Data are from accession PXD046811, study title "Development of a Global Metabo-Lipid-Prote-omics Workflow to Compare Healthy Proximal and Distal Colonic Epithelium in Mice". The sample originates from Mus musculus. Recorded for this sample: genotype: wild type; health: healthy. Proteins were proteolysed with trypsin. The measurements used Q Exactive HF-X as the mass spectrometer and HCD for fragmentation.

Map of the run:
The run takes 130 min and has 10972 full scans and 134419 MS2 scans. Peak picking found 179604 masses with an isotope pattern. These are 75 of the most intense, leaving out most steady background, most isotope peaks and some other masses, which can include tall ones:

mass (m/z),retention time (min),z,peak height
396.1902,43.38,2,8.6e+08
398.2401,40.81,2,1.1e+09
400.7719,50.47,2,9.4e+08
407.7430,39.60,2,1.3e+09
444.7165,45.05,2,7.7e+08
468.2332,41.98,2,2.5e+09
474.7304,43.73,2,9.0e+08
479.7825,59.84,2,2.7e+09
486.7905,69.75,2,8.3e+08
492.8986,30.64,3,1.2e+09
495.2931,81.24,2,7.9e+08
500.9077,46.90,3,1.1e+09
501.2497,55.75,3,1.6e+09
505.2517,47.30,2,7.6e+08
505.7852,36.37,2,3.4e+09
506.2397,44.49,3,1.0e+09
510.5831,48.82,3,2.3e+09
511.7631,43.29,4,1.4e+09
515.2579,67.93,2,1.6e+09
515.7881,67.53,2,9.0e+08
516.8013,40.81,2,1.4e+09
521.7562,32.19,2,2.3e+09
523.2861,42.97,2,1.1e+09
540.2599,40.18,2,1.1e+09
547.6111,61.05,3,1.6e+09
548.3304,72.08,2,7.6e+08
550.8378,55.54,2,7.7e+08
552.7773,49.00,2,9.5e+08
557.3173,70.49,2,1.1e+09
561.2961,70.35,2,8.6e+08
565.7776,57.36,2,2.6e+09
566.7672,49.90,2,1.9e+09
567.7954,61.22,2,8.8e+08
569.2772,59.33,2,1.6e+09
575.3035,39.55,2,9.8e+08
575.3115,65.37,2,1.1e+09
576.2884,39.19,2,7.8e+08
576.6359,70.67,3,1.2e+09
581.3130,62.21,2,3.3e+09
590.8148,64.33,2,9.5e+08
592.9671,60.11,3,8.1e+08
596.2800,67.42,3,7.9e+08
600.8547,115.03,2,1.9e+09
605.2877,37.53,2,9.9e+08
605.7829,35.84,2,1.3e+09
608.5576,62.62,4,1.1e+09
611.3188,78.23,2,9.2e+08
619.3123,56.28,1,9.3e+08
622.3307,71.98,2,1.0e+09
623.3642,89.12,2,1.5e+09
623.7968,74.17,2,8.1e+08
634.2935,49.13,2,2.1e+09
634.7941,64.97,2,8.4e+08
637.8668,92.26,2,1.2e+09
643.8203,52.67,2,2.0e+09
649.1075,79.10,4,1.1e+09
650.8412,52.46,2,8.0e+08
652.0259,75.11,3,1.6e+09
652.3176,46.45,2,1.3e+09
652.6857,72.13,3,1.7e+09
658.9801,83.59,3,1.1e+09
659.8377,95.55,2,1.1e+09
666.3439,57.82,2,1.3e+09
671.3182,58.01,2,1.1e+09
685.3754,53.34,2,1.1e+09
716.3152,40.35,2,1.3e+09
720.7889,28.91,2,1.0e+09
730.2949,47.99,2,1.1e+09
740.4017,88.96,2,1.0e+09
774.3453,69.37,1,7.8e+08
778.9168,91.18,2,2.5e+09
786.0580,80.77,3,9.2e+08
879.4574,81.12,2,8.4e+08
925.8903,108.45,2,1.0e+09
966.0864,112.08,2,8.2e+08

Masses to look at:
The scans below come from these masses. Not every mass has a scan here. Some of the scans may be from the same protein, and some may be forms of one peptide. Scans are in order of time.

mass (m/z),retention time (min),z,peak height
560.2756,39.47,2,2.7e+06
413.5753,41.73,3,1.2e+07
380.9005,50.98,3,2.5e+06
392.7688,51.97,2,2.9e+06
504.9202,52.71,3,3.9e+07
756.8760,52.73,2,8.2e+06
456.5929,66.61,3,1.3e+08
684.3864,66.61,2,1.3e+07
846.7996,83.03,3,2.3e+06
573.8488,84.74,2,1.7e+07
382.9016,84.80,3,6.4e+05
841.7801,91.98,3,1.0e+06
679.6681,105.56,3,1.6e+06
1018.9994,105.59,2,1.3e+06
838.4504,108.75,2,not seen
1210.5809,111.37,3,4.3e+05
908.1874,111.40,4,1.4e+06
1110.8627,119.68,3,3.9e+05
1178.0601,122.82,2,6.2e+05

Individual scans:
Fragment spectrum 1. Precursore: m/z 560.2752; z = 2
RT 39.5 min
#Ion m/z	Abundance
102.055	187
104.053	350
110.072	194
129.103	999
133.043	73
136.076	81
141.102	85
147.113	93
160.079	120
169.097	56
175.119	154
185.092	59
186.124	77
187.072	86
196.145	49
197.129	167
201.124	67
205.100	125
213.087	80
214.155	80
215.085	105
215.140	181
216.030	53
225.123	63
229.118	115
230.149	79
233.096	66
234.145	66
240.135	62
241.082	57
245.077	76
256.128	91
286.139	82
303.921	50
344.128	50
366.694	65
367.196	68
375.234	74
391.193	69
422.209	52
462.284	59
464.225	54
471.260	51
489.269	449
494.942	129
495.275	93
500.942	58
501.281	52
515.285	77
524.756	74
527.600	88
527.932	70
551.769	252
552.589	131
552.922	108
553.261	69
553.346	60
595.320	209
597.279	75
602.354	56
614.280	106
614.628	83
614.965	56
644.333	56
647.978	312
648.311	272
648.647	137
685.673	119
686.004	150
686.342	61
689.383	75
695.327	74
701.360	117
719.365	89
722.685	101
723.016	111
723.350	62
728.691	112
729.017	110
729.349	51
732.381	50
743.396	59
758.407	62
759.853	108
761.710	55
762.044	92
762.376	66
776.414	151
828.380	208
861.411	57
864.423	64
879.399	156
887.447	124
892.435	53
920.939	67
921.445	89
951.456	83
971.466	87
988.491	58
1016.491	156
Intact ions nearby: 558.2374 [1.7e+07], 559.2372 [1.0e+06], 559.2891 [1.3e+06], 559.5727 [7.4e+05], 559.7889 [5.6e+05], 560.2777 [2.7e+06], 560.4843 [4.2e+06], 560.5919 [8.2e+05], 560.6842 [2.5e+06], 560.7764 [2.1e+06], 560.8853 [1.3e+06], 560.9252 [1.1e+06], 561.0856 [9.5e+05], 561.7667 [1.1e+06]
Assignments:
y1 +R: 175.119
y6: 644.333
y7 +G: 701.360
y8 +Y: 864.423
y9 +S: 951.456
y10++ +P: 524.756
b2 +AP: 169.097
b3 +S: 256.128
a2: 141.102
prec-NH3++: 551.769
immonium Y: 136.076
What it could be: {"APSYGSDVPAR": "90%"}
Source protein: Solute carrier family 12 member 8 (Slc12a8, Q8VI23)

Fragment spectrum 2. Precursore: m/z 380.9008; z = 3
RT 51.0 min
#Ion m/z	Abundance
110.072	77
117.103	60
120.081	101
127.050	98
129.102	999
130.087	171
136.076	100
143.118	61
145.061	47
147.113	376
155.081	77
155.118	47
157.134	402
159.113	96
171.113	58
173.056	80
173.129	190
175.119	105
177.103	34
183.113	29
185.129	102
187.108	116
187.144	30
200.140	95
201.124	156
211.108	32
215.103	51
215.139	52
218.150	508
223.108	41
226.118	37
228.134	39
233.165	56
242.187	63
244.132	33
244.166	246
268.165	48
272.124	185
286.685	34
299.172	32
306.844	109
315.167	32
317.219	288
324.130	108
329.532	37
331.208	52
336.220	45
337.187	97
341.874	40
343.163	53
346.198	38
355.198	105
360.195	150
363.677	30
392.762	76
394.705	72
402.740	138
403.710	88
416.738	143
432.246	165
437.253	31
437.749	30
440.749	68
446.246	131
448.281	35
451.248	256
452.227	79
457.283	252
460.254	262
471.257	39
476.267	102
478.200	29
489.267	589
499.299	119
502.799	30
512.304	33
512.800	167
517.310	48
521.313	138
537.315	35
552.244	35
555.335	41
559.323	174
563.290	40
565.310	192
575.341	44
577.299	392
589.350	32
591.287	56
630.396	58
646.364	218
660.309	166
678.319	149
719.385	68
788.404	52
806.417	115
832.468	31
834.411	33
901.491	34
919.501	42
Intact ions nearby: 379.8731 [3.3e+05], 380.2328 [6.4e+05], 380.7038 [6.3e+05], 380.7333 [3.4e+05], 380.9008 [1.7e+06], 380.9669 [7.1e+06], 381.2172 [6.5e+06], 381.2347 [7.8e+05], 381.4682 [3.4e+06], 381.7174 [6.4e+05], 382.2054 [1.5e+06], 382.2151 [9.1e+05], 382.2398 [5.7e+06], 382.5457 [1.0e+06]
Assignments:
y1 +R: 175.119
y5++: 286.685
y6++ +V: 336.220
y7++ +I: 392.762
y8++ +E: 457.283
y9++ +Q: 521.313
b2 +VQ: 228.134
y5-NH3: 555.335
y8-H2O++: 448.281
y9-H2O++: 512.304
y9-NH3++: 512.800
b2-NH3: 211.108
a2: 200.140
What it could be: {"VQEIVGALRR": "90%"}
Source protein: 7-methylguanosine phosphate-specific 5'-nucleotidase (Nt5c3b, Q3UFY7)

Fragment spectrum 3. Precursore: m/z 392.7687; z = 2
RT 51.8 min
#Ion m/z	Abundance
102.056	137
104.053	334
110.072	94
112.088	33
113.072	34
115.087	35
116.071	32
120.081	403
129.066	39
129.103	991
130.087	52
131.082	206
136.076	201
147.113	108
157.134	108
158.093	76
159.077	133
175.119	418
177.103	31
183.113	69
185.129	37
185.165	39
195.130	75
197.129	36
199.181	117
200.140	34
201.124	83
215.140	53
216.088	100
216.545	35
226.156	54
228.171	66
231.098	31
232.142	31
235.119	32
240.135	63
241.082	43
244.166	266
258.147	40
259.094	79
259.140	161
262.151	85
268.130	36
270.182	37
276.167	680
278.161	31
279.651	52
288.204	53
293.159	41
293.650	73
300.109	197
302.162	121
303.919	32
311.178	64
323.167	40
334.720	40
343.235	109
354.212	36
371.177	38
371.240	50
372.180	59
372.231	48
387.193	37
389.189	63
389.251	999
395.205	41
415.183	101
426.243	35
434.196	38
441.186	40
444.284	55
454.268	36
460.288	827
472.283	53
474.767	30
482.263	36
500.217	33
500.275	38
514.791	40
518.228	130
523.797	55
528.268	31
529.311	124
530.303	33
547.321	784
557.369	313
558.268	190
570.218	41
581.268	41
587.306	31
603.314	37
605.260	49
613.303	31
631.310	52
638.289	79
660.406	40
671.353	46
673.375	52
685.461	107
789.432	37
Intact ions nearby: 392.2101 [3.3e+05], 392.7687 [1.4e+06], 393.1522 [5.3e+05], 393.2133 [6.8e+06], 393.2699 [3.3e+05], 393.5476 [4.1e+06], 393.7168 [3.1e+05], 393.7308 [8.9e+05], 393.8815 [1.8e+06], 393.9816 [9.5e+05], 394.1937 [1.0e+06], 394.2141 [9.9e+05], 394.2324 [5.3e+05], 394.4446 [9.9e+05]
Assignments:
y1 +K: 147.113
y2 +P: 244.166
y4 +SL: 444.284
y5 +L: 557.369
y6 +K: 685.461
y6++: 343.235
b2 +VK: 228.171
y1-H2O: 129.103
y1-NH3: 130.087
y2-H2O: 226.156
y5-H2O++: 270.182
y6-NH3++: 334.720
What it could be: {"VKLSLPK": "90%"}
Source protein: Serpin B5 (Serpinb5, P70124)

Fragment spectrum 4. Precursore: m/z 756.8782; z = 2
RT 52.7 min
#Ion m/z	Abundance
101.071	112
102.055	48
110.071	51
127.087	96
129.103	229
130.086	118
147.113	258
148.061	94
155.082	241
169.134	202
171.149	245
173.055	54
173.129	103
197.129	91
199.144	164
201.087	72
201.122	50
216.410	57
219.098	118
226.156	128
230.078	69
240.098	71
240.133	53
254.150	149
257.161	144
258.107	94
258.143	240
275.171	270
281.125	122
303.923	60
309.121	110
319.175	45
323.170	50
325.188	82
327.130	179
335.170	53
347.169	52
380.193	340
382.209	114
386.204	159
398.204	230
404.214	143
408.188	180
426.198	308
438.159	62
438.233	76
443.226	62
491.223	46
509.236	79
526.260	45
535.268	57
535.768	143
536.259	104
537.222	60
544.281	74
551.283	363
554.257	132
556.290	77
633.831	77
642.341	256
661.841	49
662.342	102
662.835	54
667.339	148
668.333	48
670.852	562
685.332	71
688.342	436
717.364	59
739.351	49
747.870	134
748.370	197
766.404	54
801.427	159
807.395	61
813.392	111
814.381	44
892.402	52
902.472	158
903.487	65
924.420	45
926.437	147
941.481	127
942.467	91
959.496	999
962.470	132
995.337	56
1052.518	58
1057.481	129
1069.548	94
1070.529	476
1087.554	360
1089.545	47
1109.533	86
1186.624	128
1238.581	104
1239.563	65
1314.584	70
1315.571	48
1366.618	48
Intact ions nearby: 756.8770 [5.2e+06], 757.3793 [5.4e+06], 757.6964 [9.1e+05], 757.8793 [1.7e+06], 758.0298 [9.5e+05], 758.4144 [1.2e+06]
Assignments:
y1 +K: 147.113
y2 +Q: 275.171
y3 +E: 404.214
y4 +F: 551.283
y5 +H: 688.342
y6 +I: 801.427
y7 +T: 902.472
y8 +G: 959.496
y9 +Q: 1087.554
y9++: 544.281
y10 +V: 1186.624
y11++ +P: 642.341
y12++ +G: 670.852
b2 +GD: 173.055
b3 +G: 230.078
b4 +P: 327.130
b5 +V: 426.198
b6 +Q: 554.257
b10: 962.470
b11 +F: 1109.533
b12 +E: 1238.581
y1-H2O: 129.103
y1-NH3: 130.086
y2-H2O: 257.161
y2-NH3: 258.143
y3-H2O: 386.204
y7-NH3++: 443.226
y8-H2O: 941.481
y8-NH3: 942.467
y9-H2O: 1069.548
y9-NH3: 1070.529
y9-NH3++: 535.768
y11-NH3++: 633.831
y12-H2O++: 661.841
y12-NH3++: 662.342
b4-H2O: 309.121
b5-H2O: 408.188
b9-H2O: 807.395
a5: 398.204
a6: 526.260
prec-H2O++: 747.870
prec-NH3++: 748.370
int. GP-CO: 127.087
int. GP: 155.082
int. PV-CO: 169.134
int. PV: 197.129
int. EQ-H2O: 240.098
int. GPV: 254.150
int. EQ: 258.107
int. PVQ: 325.188
int. GPVQ: 382.209
immonium Q: 101.071
immonium E: 102.055
immonium H: 110.071
What it could be: {"GDGPVQGTIHFEQK": "99%"}
Source protein: Superoxide dismutase [Cu-Zn] (Sod1, P08228)

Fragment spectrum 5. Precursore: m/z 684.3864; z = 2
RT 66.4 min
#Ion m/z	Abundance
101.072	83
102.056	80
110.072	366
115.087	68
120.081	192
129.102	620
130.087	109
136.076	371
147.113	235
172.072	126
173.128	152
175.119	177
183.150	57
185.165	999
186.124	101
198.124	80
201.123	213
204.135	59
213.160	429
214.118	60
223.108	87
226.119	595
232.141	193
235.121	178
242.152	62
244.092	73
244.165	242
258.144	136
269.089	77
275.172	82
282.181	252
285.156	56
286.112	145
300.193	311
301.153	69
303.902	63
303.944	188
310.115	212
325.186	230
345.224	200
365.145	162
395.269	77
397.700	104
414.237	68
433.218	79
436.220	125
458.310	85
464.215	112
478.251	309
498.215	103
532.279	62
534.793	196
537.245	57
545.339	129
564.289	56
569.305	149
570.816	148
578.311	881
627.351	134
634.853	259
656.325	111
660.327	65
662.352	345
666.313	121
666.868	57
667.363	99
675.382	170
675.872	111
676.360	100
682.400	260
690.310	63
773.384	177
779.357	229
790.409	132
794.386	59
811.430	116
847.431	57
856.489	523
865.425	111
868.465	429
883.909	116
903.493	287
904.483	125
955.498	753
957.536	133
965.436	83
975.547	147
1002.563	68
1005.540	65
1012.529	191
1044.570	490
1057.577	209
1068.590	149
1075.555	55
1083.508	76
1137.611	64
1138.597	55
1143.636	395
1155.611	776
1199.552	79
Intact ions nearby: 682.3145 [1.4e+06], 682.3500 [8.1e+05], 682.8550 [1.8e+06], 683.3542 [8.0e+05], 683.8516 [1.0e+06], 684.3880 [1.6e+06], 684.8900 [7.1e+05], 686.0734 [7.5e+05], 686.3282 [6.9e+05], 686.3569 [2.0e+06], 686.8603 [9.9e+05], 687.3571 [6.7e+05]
Assignments:
y1 +R: 175.119
y2 +G: 232.141
y3 +I: 345.224
y4 +I: 458.310
y5 +S: 545.339
y6 +H: 682.400
y8 +GE: 868.465
y9 +S: 955.498
y9++: 478.251
y10 +L: 1068.590
y10++: 534.793
y11 +S: 1155.611
y11++: 578.311
y12++ +I: 634.853
b2 +VI: 213.160
b3 +S: 300.193
y11-H2O: 1137.611
y11-NH3: 1138.597
y11-H2O++: 569.305
b3-H2O: 282.181
b4-H2O: 395.269
b10-H2O: 1005.540
a2: 185.165
prec-H2O++: 675.382
prec-NH3++: 675.872
int. IS-CO: 173.128
int. IS: 201.123
int. LSG: 258.144
immonium E: 102.056
immonium H: 110.072
What it could be: {"VISLSGEHSIIGR": "99%"}
Source protein: Superoxide dismutase [Cu-Zn] (Sod1, P08228)

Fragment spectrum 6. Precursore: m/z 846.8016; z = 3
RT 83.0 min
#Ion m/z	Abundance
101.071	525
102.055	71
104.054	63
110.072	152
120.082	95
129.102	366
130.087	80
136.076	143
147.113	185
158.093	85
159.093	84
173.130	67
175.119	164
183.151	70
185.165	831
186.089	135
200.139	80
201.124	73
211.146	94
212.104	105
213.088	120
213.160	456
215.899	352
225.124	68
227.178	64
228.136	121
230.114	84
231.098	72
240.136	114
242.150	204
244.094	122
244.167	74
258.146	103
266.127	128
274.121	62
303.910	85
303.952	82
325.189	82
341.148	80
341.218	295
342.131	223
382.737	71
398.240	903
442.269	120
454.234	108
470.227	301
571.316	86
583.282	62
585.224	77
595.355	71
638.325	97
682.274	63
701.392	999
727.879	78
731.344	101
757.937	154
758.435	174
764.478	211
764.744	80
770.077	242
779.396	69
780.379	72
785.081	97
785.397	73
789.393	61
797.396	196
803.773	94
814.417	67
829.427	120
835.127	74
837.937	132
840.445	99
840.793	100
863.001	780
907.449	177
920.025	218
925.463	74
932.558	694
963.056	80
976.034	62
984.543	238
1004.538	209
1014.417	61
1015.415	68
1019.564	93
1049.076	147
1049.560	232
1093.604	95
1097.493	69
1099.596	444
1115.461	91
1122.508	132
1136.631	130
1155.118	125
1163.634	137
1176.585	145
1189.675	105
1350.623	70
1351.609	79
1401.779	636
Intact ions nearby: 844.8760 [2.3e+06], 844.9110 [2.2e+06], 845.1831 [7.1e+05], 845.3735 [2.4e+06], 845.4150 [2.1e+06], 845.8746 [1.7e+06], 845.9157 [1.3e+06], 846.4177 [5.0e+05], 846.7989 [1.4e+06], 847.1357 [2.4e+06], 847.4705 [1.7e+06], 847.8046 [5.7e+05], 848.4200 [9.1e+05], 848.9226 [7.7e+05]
Assignments:
y1 +K: 147.113
y2 +P: 244.167
y4 +PG: 398.240
y8: 764.478
y8++: 382.737
y10 +PA: 932.558
y12 +EK: 1189.675
y12++: 595.355
y14 +PD: 1401.779
y14++: 701.392
y15++ +L: 757.937
y17++ +PL: 863.001
y18++ +N: 920.025
y19++ +E: 984.543
y20++ +E: 1049.076
y21++ +T: 1099.596
y22++ +Q: 1163.634
b2 +VL: 213.160
b3 +Q: 341.218
b4 +T: 442.269
b5 +E: 571.316
y1-H2O: 129.102
y1-NH3: 130.087
y19-NH3++: 976.034
y22-NH3++: 1155.118
a2: 185.165
prec-H2O+++: 840.793
int. PL-CO: 183.151
int. PL: 211.146
int. NP: 212.104
int. PD: 213.088
int. LL: 227.178
int. QT: 230.114
int. TE: 231.098
int. EK-H2O: 240.136
int. LQ: 242.150
int. EN: 244.094
int. EK: 258.146
int. NPL: 325.189
int. ENP: 341.148
int. PDE: 342.131
int. ENPL: 454.234
int. PDEK: 470.227
immonium Q: 101.071
immonium E: 102.055
y15++ iso1: 758.435
What it could be: {"VLQTEENPLLPDEKPAPGLVPGPK": "99%"}
Source protein: a variant or close relative of Ecto-ADP-ribosyltransferase 3 (Art3, Q8R2G4)

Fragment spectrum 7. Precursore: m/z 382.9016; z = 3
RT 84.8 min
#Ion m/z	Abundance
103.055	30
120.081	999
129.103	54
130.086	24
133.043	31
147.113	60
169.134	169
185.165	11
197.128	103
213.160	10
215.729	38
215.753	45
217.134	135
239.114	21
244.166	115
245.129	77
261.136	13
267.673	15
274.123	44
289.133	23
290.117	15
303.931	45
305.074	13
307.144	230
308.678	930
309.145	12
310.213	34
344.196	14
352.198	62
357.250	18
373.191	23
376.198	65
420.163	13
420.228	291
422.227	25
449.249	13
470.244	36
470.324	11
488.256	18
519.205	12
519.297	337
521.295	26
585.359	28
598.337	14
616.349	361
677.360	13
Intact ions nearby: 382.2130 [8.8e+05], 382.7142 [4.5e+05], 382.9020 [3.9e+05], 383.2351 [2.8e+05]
Assignments:
y1 +K: 147.113
y2 +P: 244.166
y3 +L: 357.250
y5 +DL: 585.359
b2 +TH: 239.114
b3 +L: 352.198
b4 +P: 449.249
b6 +ID: 677.360
y1-H2O: 129.103
y1-NH3: 130.086
What it could be: {"THLPIDLLPK": "90%"}
Source protein: Sulfotransferase 1B1 (Sult1b1, Q9QWG7)

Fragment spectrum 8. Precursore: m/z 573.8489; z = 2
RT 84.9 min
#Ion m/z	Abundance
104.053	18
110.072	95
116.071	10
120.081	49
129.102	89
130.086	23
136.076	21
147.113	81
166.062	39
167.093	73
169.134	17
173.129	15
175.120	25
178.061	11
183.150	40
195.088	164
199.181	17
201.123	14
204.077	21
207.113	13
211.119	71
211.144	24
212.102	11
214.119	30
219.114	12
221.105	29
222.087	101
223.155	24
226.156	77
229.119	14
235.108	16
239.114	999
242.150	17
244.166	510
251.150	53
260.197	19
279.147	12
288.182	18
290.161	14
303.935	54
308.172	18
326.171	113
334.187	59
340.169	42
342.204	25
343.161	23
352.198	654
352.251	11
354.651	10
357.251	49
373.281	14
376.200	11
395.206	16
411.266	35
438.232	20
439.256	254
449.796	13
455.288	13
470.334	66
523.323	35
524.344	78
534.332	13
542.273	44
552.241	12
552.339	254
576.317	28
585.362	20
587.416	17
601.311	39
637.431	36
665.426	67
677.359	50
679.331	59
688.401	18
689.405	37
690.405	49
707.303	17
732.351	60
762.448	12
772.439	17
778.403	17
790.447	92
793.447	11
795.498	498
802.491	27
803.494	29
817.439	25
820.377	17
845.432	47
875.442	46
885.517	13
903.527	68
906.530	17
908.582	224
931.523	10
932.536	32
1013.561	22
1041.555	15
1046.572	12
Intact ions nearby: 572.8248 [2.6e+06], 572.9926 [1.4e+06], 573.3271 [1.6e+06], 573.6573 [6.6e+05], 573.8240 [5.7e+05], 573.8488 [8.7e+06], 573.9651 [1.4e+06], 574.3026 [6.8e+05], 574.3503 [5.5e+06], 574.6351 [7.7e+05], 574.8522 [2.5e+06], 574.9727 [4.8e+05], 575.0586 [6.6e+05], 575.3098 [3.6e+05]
Same neutral mass as scan 7, at another charge and at about the same time. Shared peaks include scan 7's b2, b3, b6, y1, y2, y3 and y5.
Assignments:
y1 +K: 147.113
y2 +P: 244.166
y3 +L: 357.251
y4 +L: 470.334
y5 +D: 585.362
y7 +PI: 795.498
y8 +L: 908.582
y9++ +H: 523.323
b2 +TH: 239.114
b3 +L: 352.198
b6 +PID: 677.359
b7 +L: 790.447
b8 +L: 903.527
y1-H2O: 129.102
y1-NH3: 130.086
y2-H2O: 226.156
b2-H2O: 221.105
b3-H2O: 334.187
b7-H2O: 772.439
b8-H2O: 885.517
a2: 211.119
a7: 762.448
int. LP-CO: 183.150
int. ID-CO: 201.123
int. LP: 211.144
int. HL-CO: 223.155
int. ID: 229.119
int. HL: 251.150
int. PID: 326.171
int. IDL: 342.204
int. LPID: 439.256
int. IDLL: 455.288
int. PIDLL: 552.339
immonium H: 110.072
What it could be: {"THLPIDLLPK": "99%"}
Source protein: Sulfotransferase 1B1 (Sult1b1, Q9QWG7)

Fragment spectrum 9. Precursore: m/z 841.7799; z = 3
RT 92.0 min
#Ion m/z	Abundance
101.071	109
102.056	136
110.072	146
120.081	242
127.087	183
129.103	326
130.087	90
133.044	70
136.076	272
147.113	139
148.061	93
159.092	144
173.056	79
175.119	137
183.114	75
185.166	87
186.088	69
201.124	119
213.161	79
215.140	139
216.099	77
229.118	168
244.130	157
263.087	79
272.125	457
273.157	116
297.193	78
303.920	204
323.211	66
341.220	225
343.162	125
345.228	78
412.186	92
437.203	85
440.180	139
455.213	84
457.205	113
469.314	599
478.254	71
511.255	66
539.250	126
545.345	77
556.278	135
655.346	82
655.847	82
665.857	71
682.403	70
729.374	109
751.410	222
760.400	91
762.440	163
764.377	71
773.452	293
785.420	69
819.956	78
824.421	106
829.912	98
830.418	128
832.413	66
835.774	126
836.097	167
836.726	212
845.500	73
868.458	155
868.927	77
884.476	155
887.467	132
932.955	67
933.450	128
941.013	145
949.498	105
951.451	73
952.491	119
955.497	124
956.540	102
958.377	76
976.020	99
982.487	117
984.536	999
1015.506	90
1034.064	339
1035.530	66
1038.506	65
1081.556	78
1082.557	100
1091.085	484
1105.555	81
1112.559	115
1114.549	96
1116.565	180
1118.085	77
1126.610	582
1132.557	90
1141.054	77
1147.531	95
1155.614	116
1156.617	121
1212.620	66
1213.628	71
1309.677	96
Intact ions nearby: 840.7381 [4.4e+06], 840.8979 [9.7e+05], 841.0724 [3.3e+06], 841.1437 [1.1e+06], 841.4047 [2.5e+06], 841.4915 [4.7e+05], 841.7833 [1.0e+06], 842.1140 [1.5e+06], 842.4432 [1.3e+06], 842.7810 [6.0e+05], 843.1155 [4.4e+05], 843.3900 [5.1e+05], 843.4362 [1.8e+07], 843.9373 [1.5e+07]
Relative to scan 5, the neutral mass is about 1155.56 Da heavier. Shared peaks include scan 5's y1, y3, y5, y6, y8, y9, y9++ and y11.
Assignments:
y1 +R: 175.119
y3 +IG: 345.228
y5 +SI: 545.345
y6 +H: 682.403
y8 +GE: 868.458
y9 +S: 955.497
y9++: 478.254
y11 +SL: 1155.614
y14++ +RVI: 762.440
y15++ +D: 819.956
y16++ +E: 884.476
y17++ +I: 941.013
y18++ +S: 984.536
y19++ +V: 1034.064
y20++ +N: 1091.085
y21++ +A: 1126.610
y21+++: 751.410
b2 +DG: 173.056
b3 +V: 272.125
b4 +A: 343.162
b5 +N: 457.205
b6 +V: 556.278
y18-NH3++: 976.020
y21-NH3++: 1118.085
b5-NH3: 440.180
b6-NH3: 539.250
b21-NH3++: 1081.556
a3: 244.130
prec-H2O+++: 835.774
prec-NH3+++: 836.097
int. SI-H2O: 183.114
int. VI-CO: 185.166
int. AN: 186.088
int. SI: 201.124
int. VI: 213.161
immonium E: 102.056
immonium H: 110.072
y11 iso1: 1156.617
What it could be: {"DGVANVSIEDRVISLSGEHSIIGR": "99%"}
Source protein: Superoxide dismutase [Cu-Zn] (Sod1, P08228)

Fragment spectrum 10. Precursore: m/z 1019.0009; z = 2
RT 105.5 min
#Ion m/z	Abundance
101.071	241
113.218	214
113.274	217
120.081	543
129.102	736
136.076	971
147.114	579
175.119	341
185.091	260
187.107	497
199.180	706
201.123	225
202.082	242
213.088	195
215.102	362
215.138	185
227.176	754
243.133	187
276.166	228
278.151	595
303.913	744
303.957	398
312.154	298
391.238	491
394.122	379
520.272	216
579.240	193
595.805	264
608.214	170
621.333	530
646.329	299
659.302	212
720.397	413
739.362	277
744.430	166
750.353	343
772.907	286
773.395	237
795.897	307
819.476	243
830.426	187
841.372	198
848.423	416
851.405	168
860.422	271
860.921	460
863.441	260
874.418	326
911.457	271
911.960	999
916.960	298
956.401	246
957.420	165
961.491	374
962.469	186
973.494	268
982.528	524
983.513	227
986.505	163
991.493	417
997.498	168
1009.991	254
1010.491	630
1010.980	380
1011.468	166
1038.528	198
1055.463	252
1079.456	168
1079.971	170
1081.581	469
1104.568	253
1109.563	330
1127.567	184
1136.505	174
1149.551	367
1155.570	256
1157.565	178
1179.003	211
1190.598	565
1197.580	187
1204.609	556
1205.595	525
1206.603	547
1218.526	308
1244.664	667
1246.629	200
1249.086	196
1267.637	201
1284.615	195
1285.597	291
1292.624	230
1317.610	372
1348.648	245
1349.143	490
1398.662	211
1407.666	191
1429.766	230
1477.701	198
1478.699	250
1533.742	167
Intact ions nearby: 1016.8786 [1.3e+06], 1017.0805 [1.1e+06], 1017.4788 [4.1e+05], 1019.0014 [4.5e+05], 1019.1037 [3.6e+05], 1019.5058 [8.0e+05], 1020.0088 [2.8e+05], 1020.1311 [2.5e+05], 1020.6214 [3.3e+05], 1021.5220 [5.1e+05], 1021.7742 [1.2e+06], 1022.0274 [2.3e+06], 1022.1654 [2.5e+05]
Assignments:
y1 +K: 147.114
y2 +M: 278.151
y3 +L: 391.238
y4 +E: 520.272
y5 +T: 621.333
y6 +V: 720.397
y7 +V: 819.476
y8 +Y: 982.528
y9 +V: 1081.581
y10 +Y: 1244.664
y12 +GK: 1429.766
y13++ +D: 772.907
y14++ +D: 830.426
y15++ +Y: 911.960
y16++ +V: 961.491
b2 +DV: 215.102
b5 +YDD: 608.214
b8 +GKY: 956.401
b9 +V: 1055.463
b10 +Y: 1218.526
b11 +V: 1317.610
b11++: 659.302
y1-H2O: 129.102
b12-H2O: 1398.662
b13-H2O++: 750.353
a2: 187.107
prec-H2O++: 1009.991
prec-NH3++: 1010.491
int. YDD: 394.122
immonium Y: 136.076
What it could be: {"DVYDDGKYVYVVTELMK": "99%"}
Source protein: Ribosomal protein S6 kinase alpha-3 (Rps6ka3, P18654)

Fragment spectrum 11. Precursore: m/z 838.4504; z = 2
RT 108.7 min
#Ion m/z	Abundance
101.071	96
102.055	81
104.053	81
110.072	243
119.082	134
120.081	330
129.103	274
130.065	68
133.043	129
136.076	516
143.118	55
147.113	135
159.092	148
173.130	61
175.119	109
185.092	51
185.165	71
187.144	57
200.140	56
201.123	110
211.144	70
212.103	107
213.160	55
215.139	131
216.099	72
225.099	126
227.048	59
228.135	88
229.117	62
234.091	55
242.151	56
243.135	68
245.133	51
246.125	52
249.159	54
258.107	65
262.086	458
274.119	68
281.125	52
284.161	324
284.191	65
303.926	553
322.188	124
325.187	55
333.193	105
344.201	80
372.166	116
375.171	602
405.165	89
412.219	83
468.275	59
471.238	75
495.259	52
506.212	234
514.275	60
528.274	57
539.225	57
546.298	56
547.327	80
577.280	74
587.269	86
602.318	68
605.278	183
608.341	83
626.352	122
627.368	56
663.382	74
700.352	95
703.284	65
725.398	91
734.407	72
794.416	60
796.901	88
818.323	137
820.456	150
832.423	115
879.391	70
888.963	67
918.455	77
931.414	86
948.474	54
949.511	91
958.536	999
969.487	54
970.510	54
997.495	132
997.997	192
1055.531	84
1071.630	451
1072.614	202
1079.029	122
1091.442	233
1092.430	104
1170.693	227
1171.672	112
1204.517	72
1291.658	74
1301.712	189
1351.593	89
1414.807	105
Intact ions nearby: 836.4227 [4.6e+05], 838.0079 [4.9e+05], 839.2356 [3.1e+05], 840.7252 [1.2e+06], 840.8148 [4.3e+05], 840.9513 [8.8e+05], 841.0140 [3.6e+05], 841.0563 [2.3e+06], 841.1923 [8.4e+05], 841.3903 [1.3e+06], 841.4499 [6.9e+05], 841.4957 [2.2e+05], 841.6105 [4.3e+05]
Assignments:
y1 +K: 147.113
y2 +W: 333.193
y4 +TI: 547.327
y8: 958.536
y9 +L: 1071.630
y10 +V: 1170.693
y12 +LM: 1414.807
b2 +TC[Carbamidomethyl]: 262.086
b3 +L: 375.171
b4 +M: 506.212
b5 +V: 605.278
y1-H2O: 129.103
b5-H2O: 587.269
b6-H2O: 700.352
a2: 234.091
int. PSV: 284.161
int. LMV: 344.201
int. C[Carbamidomethyl]LM: 405.165
int. PSVQ: 412.219
int. PSVQTI: 626.352
immonium Q: 101.071
immonium M: 104.053
immonium C(cam): 133.043
immonium W: 159.092
What it could be: {"TC[Carbamidomethyl]LMVLPSVQTIWK": "99%"}
Source protein: Caveolin-2 (Cav2, Q9WVC3)

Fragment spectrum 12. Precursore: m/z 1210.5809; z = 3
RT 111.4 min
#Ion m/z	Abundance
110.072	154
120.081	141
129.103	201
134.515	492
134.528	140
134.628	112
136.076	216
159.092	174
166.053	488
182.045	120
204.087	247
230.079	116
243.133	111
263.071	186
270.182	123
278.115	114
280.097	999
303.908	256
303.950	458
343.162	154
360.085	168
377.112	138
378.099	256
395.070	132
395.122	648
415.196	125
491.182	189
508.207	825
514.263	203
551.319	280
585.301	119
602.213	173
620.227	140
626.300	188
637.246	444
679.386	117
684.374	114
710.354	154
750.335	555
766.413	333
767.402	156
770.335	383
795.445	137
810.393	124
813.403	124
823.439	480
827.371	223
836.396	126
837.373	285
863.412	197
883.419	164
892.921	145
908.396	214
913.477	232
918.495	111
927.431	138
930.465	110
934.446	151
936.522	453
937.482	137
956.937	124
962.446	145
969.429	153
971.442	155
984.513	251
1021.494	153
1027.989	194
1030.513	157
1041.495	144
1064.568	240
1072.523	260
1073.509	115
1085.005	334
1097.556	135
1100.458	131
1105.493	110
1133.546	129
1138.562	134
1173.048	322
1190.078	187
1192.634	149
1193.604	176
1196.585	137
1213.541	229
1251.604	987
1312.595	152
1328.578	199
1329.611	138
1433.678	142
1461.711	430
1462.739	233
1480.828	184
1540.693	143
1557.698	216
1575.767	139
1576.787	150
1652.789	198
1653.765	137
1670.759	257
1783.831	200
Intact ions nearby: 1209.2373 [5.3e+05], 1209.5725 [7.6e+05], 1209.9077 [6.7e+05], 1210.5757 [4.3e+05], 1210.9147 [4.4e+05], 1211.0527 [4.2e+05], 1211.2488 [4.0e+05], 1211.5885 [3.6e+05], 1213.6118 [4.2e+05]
Assignments:
y6: 810.393
y10: 1251.604
y10++: 626.300
y12 +PL: 1461.711
y13 +N: 1575.767
b4: 415.196
b5 +V: 514.263
b6 +A: 585.301
b7 +V: 684.374
b9 +SY: 934.446
b17++: 971.442
b18++ +I: 1027.989
b19++ +N: 1085.005
b20++ +P: 1133.546
b21++ +L: 1190.078
y1-H2O: 129.103
b17-H2O++: 962.446
immonium H: 110.072
immonium F: 120.081
immonium Y: 136.076
immonium W: 159.092
What it could be: {"NGKDVAVSYYHFDLMNSINPLPGTWEEYLEK": "90%"}
Source protein: Sulfotransferase 1B1 (Sult1b1, Q9QWG7)

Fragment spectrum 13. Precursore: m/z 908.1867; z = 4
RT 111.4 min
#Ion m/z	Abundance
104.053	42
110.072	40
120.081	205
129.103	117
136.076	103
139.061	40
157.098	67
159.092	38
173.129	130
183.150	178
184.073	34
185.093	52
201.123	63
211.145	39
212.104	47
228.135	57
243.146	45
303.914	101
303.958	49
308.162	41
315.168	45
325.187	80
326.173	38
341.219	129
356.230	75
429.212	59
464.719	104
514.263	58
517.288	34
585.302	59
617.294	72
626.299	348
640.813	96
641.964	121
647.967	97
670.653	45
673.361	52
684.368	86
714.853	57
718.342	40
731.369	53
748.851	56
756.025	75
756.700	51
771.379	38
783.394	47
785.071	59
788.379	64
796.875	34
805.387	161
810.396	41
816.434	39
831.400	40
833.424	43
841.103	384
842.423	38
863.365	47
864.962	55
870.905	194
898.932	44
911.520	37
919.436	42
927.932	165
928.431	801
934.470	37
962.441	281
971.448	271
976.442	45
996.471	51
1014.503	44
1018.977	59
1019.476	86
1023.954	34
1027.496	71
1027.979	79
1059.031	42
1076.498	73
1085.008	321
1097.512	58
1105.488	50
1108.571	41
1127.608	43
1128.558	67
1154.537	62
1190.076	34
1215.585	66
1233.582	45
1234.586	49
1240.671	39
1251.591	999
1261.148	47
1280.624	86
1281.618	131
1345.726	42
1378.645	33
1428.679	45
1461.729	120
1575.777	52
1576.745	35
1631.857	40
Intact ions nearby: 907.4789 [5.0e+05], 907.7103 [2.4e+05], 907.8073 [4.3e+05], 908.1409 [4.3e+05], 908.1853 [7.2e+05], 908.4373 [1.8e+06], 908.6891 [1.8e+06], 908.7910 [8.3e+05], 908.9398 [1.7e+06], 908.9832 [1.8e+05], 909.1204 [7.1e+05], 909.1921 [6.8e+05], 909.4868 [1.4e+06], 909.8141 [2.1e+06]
Same neutral mass as scan 12, in a different charge state and at about the same time. Recurring here: scan 12's b18++, b19++, b21++, y6, y10, y10++, y12 and y13.
Assignments:
y6: 810.396
y7 +W: 996.471
y9 +GT: 1154.537
y10 +P: 1251.591
y10++: 626.299
y12 +PL: 1461.729
y12++: 731.369
y13 +N: 1575.777
b5: 514.263
b6 +A: 585.302
b7 +V: 684.368
b9 +SY: 934.470
b11 +YH: 1234.586
b13++ +FD: 748.851
b14++ +L: 805.387
b15++ +M: 870.905
b16++ +N: 927.932
b17++ +S: 971.448
b17+++: 647.967
b18++ +I: 1027.979
b19++ +N: 1085.008
b20+++ +P: 756.025
b21++ +L: 1190.076
y1-H2O: 129.103
y10-H2O: 1233.582
y10-H2O++: 617.294
b14-NH3++: 796.875
b17-H2O++: 962.441
b18-H2O++: 1018.977
b18-NH3++: 1019.476
b19-NH3++: 1076.498
int. SI-CO: 173.129
int. PL-CO: 183.150
int. SI: 201.123
int. PL: 211.145
int. NP: 212.104
int. IN: 228.135
int. NSI: 315.168
int. INP: 325.187
int. NSIN: 429.212
immonium M: 104.053
immonium H: 110.072
immonium F: 120.081
immonium Y: 136.076
immonium W: 159.092
What it could be: {"NGKDVAVSYYHFDLMNSINPLPGTWEEYLEK": "99%"}
Source protein: Sulfotransferase 1B1 (Sult1b1, Q9QWG7)
Further peaks fit a co-eluting peptide: NKIPVEADFLFAYSTVPGYYSWR, 3+, precursor 908.45. Ions: b2 243.146, b3 356.230, y7 928.431, y8 1027.496, b10 1127.608, y10 1215.585, b12 1345.726, y11 1378.645

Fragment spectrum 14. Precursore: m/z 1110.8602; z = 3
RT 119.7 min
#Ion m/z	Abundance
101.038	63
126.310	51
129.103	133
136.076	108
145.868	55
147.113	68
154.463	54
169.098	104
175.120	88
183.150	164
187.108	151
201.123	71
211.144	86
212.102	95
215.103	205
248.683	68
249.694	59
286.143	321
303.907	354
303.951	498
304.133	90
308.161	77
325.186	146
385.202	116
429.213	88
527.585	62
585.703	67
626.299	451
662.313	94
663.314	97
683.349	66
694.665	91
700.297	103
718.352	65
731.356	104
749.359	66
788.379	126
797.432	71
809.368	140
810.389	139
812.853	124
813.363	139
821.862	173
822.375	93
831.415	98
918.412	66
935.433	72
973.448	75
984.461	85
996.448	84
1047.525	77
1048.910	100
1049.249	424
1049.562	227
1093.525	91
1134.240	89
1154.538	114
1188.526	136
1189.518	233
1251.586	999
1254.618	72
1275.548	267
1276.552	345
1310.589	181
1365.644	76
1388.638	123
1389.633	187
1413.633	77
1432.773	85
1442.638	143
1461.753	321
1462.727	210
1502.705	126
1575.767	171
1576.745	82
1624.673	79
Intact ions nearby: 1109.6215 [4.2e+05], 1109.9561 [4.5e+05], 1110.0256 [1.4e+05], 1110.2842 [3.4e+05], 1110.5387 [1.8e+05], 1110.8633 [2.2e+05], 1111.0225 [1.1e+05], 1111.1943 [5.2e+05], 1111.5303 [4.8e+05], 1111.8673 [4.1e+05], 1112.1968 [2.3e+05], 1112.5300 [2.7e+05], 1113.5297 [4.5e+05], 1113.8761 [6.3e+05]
Relative to scan 13, this peptide measures about 299.16 Da lighter. Recurring here: that scan's y6, y7, y9, y10, y10++, y12, y12++ and y13. Moved by the same mass, divided by the ion's charge: that scan's b5 to 215.103 (b2 here), b6 to 286.143 (b3 here), b7 to 385.202 (b4 here), b11 to 935.433 (b8 here), b17++ to 821.862 (b14++ here).
Assignments:
y1 +K: 147.113
y6: 810.389
y7 +W: 996.448
y9 +GT: 1154.538
y10 +P: 1251.586
y10++: 626.299
y12 +PL: 1461.753
y12++: 731.356
y13 +N: 1575.767
y13++: 788.379
b2 +DV: 215.103
b3 +A: 286.143
b4 +V: 385.202
b8: 935.433
b11 +FDL: 1310.589
b14++ +MNS: 821.862
y1-H2O: 129.103
b14-H2O++: 812.853
b14-NH3++: 813.363
a2: 187.108
int. INP: 325.186
int. PGTWEE: 700.297
immonium Y: 136.076
What it could be: {"DVAVSYYHFDLMNSINPLPGTWEEYLEK": "90%"}
Source protein: Sulfotransferase 1B1 (Sult1b1, Q9QWG7)

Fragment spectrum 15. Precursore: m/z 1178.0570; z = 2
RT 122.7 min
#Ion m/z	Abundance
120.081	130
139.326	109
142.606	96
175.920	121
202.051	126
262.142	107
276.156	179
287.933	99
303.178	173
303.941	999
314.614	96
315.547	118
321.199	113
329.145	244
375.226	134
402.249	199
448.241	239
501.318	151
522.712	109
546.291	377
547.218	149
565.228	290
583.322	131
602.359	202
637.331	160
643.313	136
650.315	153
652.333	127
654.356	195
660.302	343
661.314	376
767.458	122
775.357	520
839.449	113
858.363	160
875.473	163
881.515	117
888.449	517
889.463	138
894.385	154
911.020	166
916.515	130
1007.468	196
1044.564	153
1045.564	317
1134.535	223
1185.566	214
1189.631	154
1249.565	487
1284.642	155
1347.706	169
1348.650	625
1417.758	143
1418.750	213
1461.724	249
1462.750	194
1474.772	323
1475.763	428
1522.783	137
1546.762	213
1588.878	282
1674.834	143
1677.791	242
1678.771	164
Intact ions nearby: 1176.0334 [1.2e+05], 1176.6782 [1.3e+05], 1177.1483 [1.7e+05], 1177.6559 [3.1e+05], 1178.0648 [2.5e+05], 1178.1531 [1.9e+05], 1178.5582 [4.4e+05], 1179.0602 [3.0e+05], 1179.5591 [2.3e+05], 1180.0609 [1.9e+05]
Assignments:
y2 +EK: 276.156
y3 +V: 375.226
y5 +GN: 546.291
y6 +D: 661.314
y7 +N: 775.357
y8 +L: 888.449
y10 +M[Oxidation]V: 1134.535
y11 +D: 1249.565
y12 +V: 1348.650
y13 +I: 1461.724
y15 +SE: 1677.791
b5: 565.228
b8 +LSE: 894.385
b9 +I: 1007.468
y6-H2O: 643.313
y12-CH4SO: 1284.642
b4-H2O: 329.145
b5-H2O: 547.218
b6-H2O: 660.302
What it could be: {"SGTTW[Dioxidation]LSEIVDM[Oxidation]VLNDGNVEK": "90%"}
Source protein: Sulfotransferase 1B1 (Sult1b1, Q9QWG7)

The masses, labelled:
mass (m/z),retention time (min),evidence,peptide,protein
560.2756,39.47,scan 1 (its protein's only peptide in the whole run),APSYGSDVPAR,Slc12a8 (rests on one peptide)
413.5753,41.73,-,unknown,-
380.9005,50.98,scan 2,VQEIVGALRR,Nt5c3b
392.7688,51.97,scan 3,VKLSLPK,Serpinb5
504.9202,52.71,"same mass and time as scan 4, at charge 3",GDGPVQGTIHFEQK,Sod1
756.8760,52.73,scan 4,GDGPVQGTIHFEQK,Sod1
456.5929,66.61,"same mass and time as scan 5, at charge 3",VISLSGEHSIIGR,Sod1
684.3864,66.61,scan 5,VISLSGEHSIIGR,Sod1
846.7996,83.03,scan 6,VLQTEENPLLPDEKPAPGLVPGPK,a variant or close relative of Art3
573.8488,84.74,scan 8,THLPIDLLPK,Sult1b1
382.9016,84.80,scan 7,THLPIDLLPK,Sult1b1
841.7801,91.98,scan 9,DGVANVSIEDRVISLSGEHSIIGR,Sod1
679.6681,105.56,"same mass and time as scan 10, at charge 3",DVYDDGKYVYVVTELMK,Rps6ka3
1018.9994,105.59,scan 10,DVYDDGKYVYVVTELMK,Rps6ka3
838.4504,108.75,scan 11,TC[Carbamidomethyl]LMVLPSVQTIWK,Cav2
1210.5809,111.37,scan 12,NGKDVAVSYYHFDLMNSINPLPGTWEEYLEK,Sult1b1
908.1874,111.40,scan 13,NGKDVAVSYYHFDLMNSINPLPGTWEEYLEK,Sult1b1
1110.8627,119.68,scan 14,DVAVSYYHFDLMNSINPLPGTWEEYLEK,Sult1b1
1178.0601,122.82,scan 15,SGTTW[Dioxidation]LSEIVDM[Oxidation]VLNDGNVEK,Sult1b1

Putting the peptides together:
- Scans 4, 5 and 9: 3 peptides of Superoxide dismutase [Cu-Zn] (Sod1, P08228). These scans cover residues 11-24 and 93-116 of its 154 residues.
- Scans 7, 8, 12, 13, 14 and 15: 4 peptides of Sulfotransferase 1B1 (Sult1b1, Q9QWG7). These scans cover residues 49-69, 108-117 and 132-162 of its 299 residues.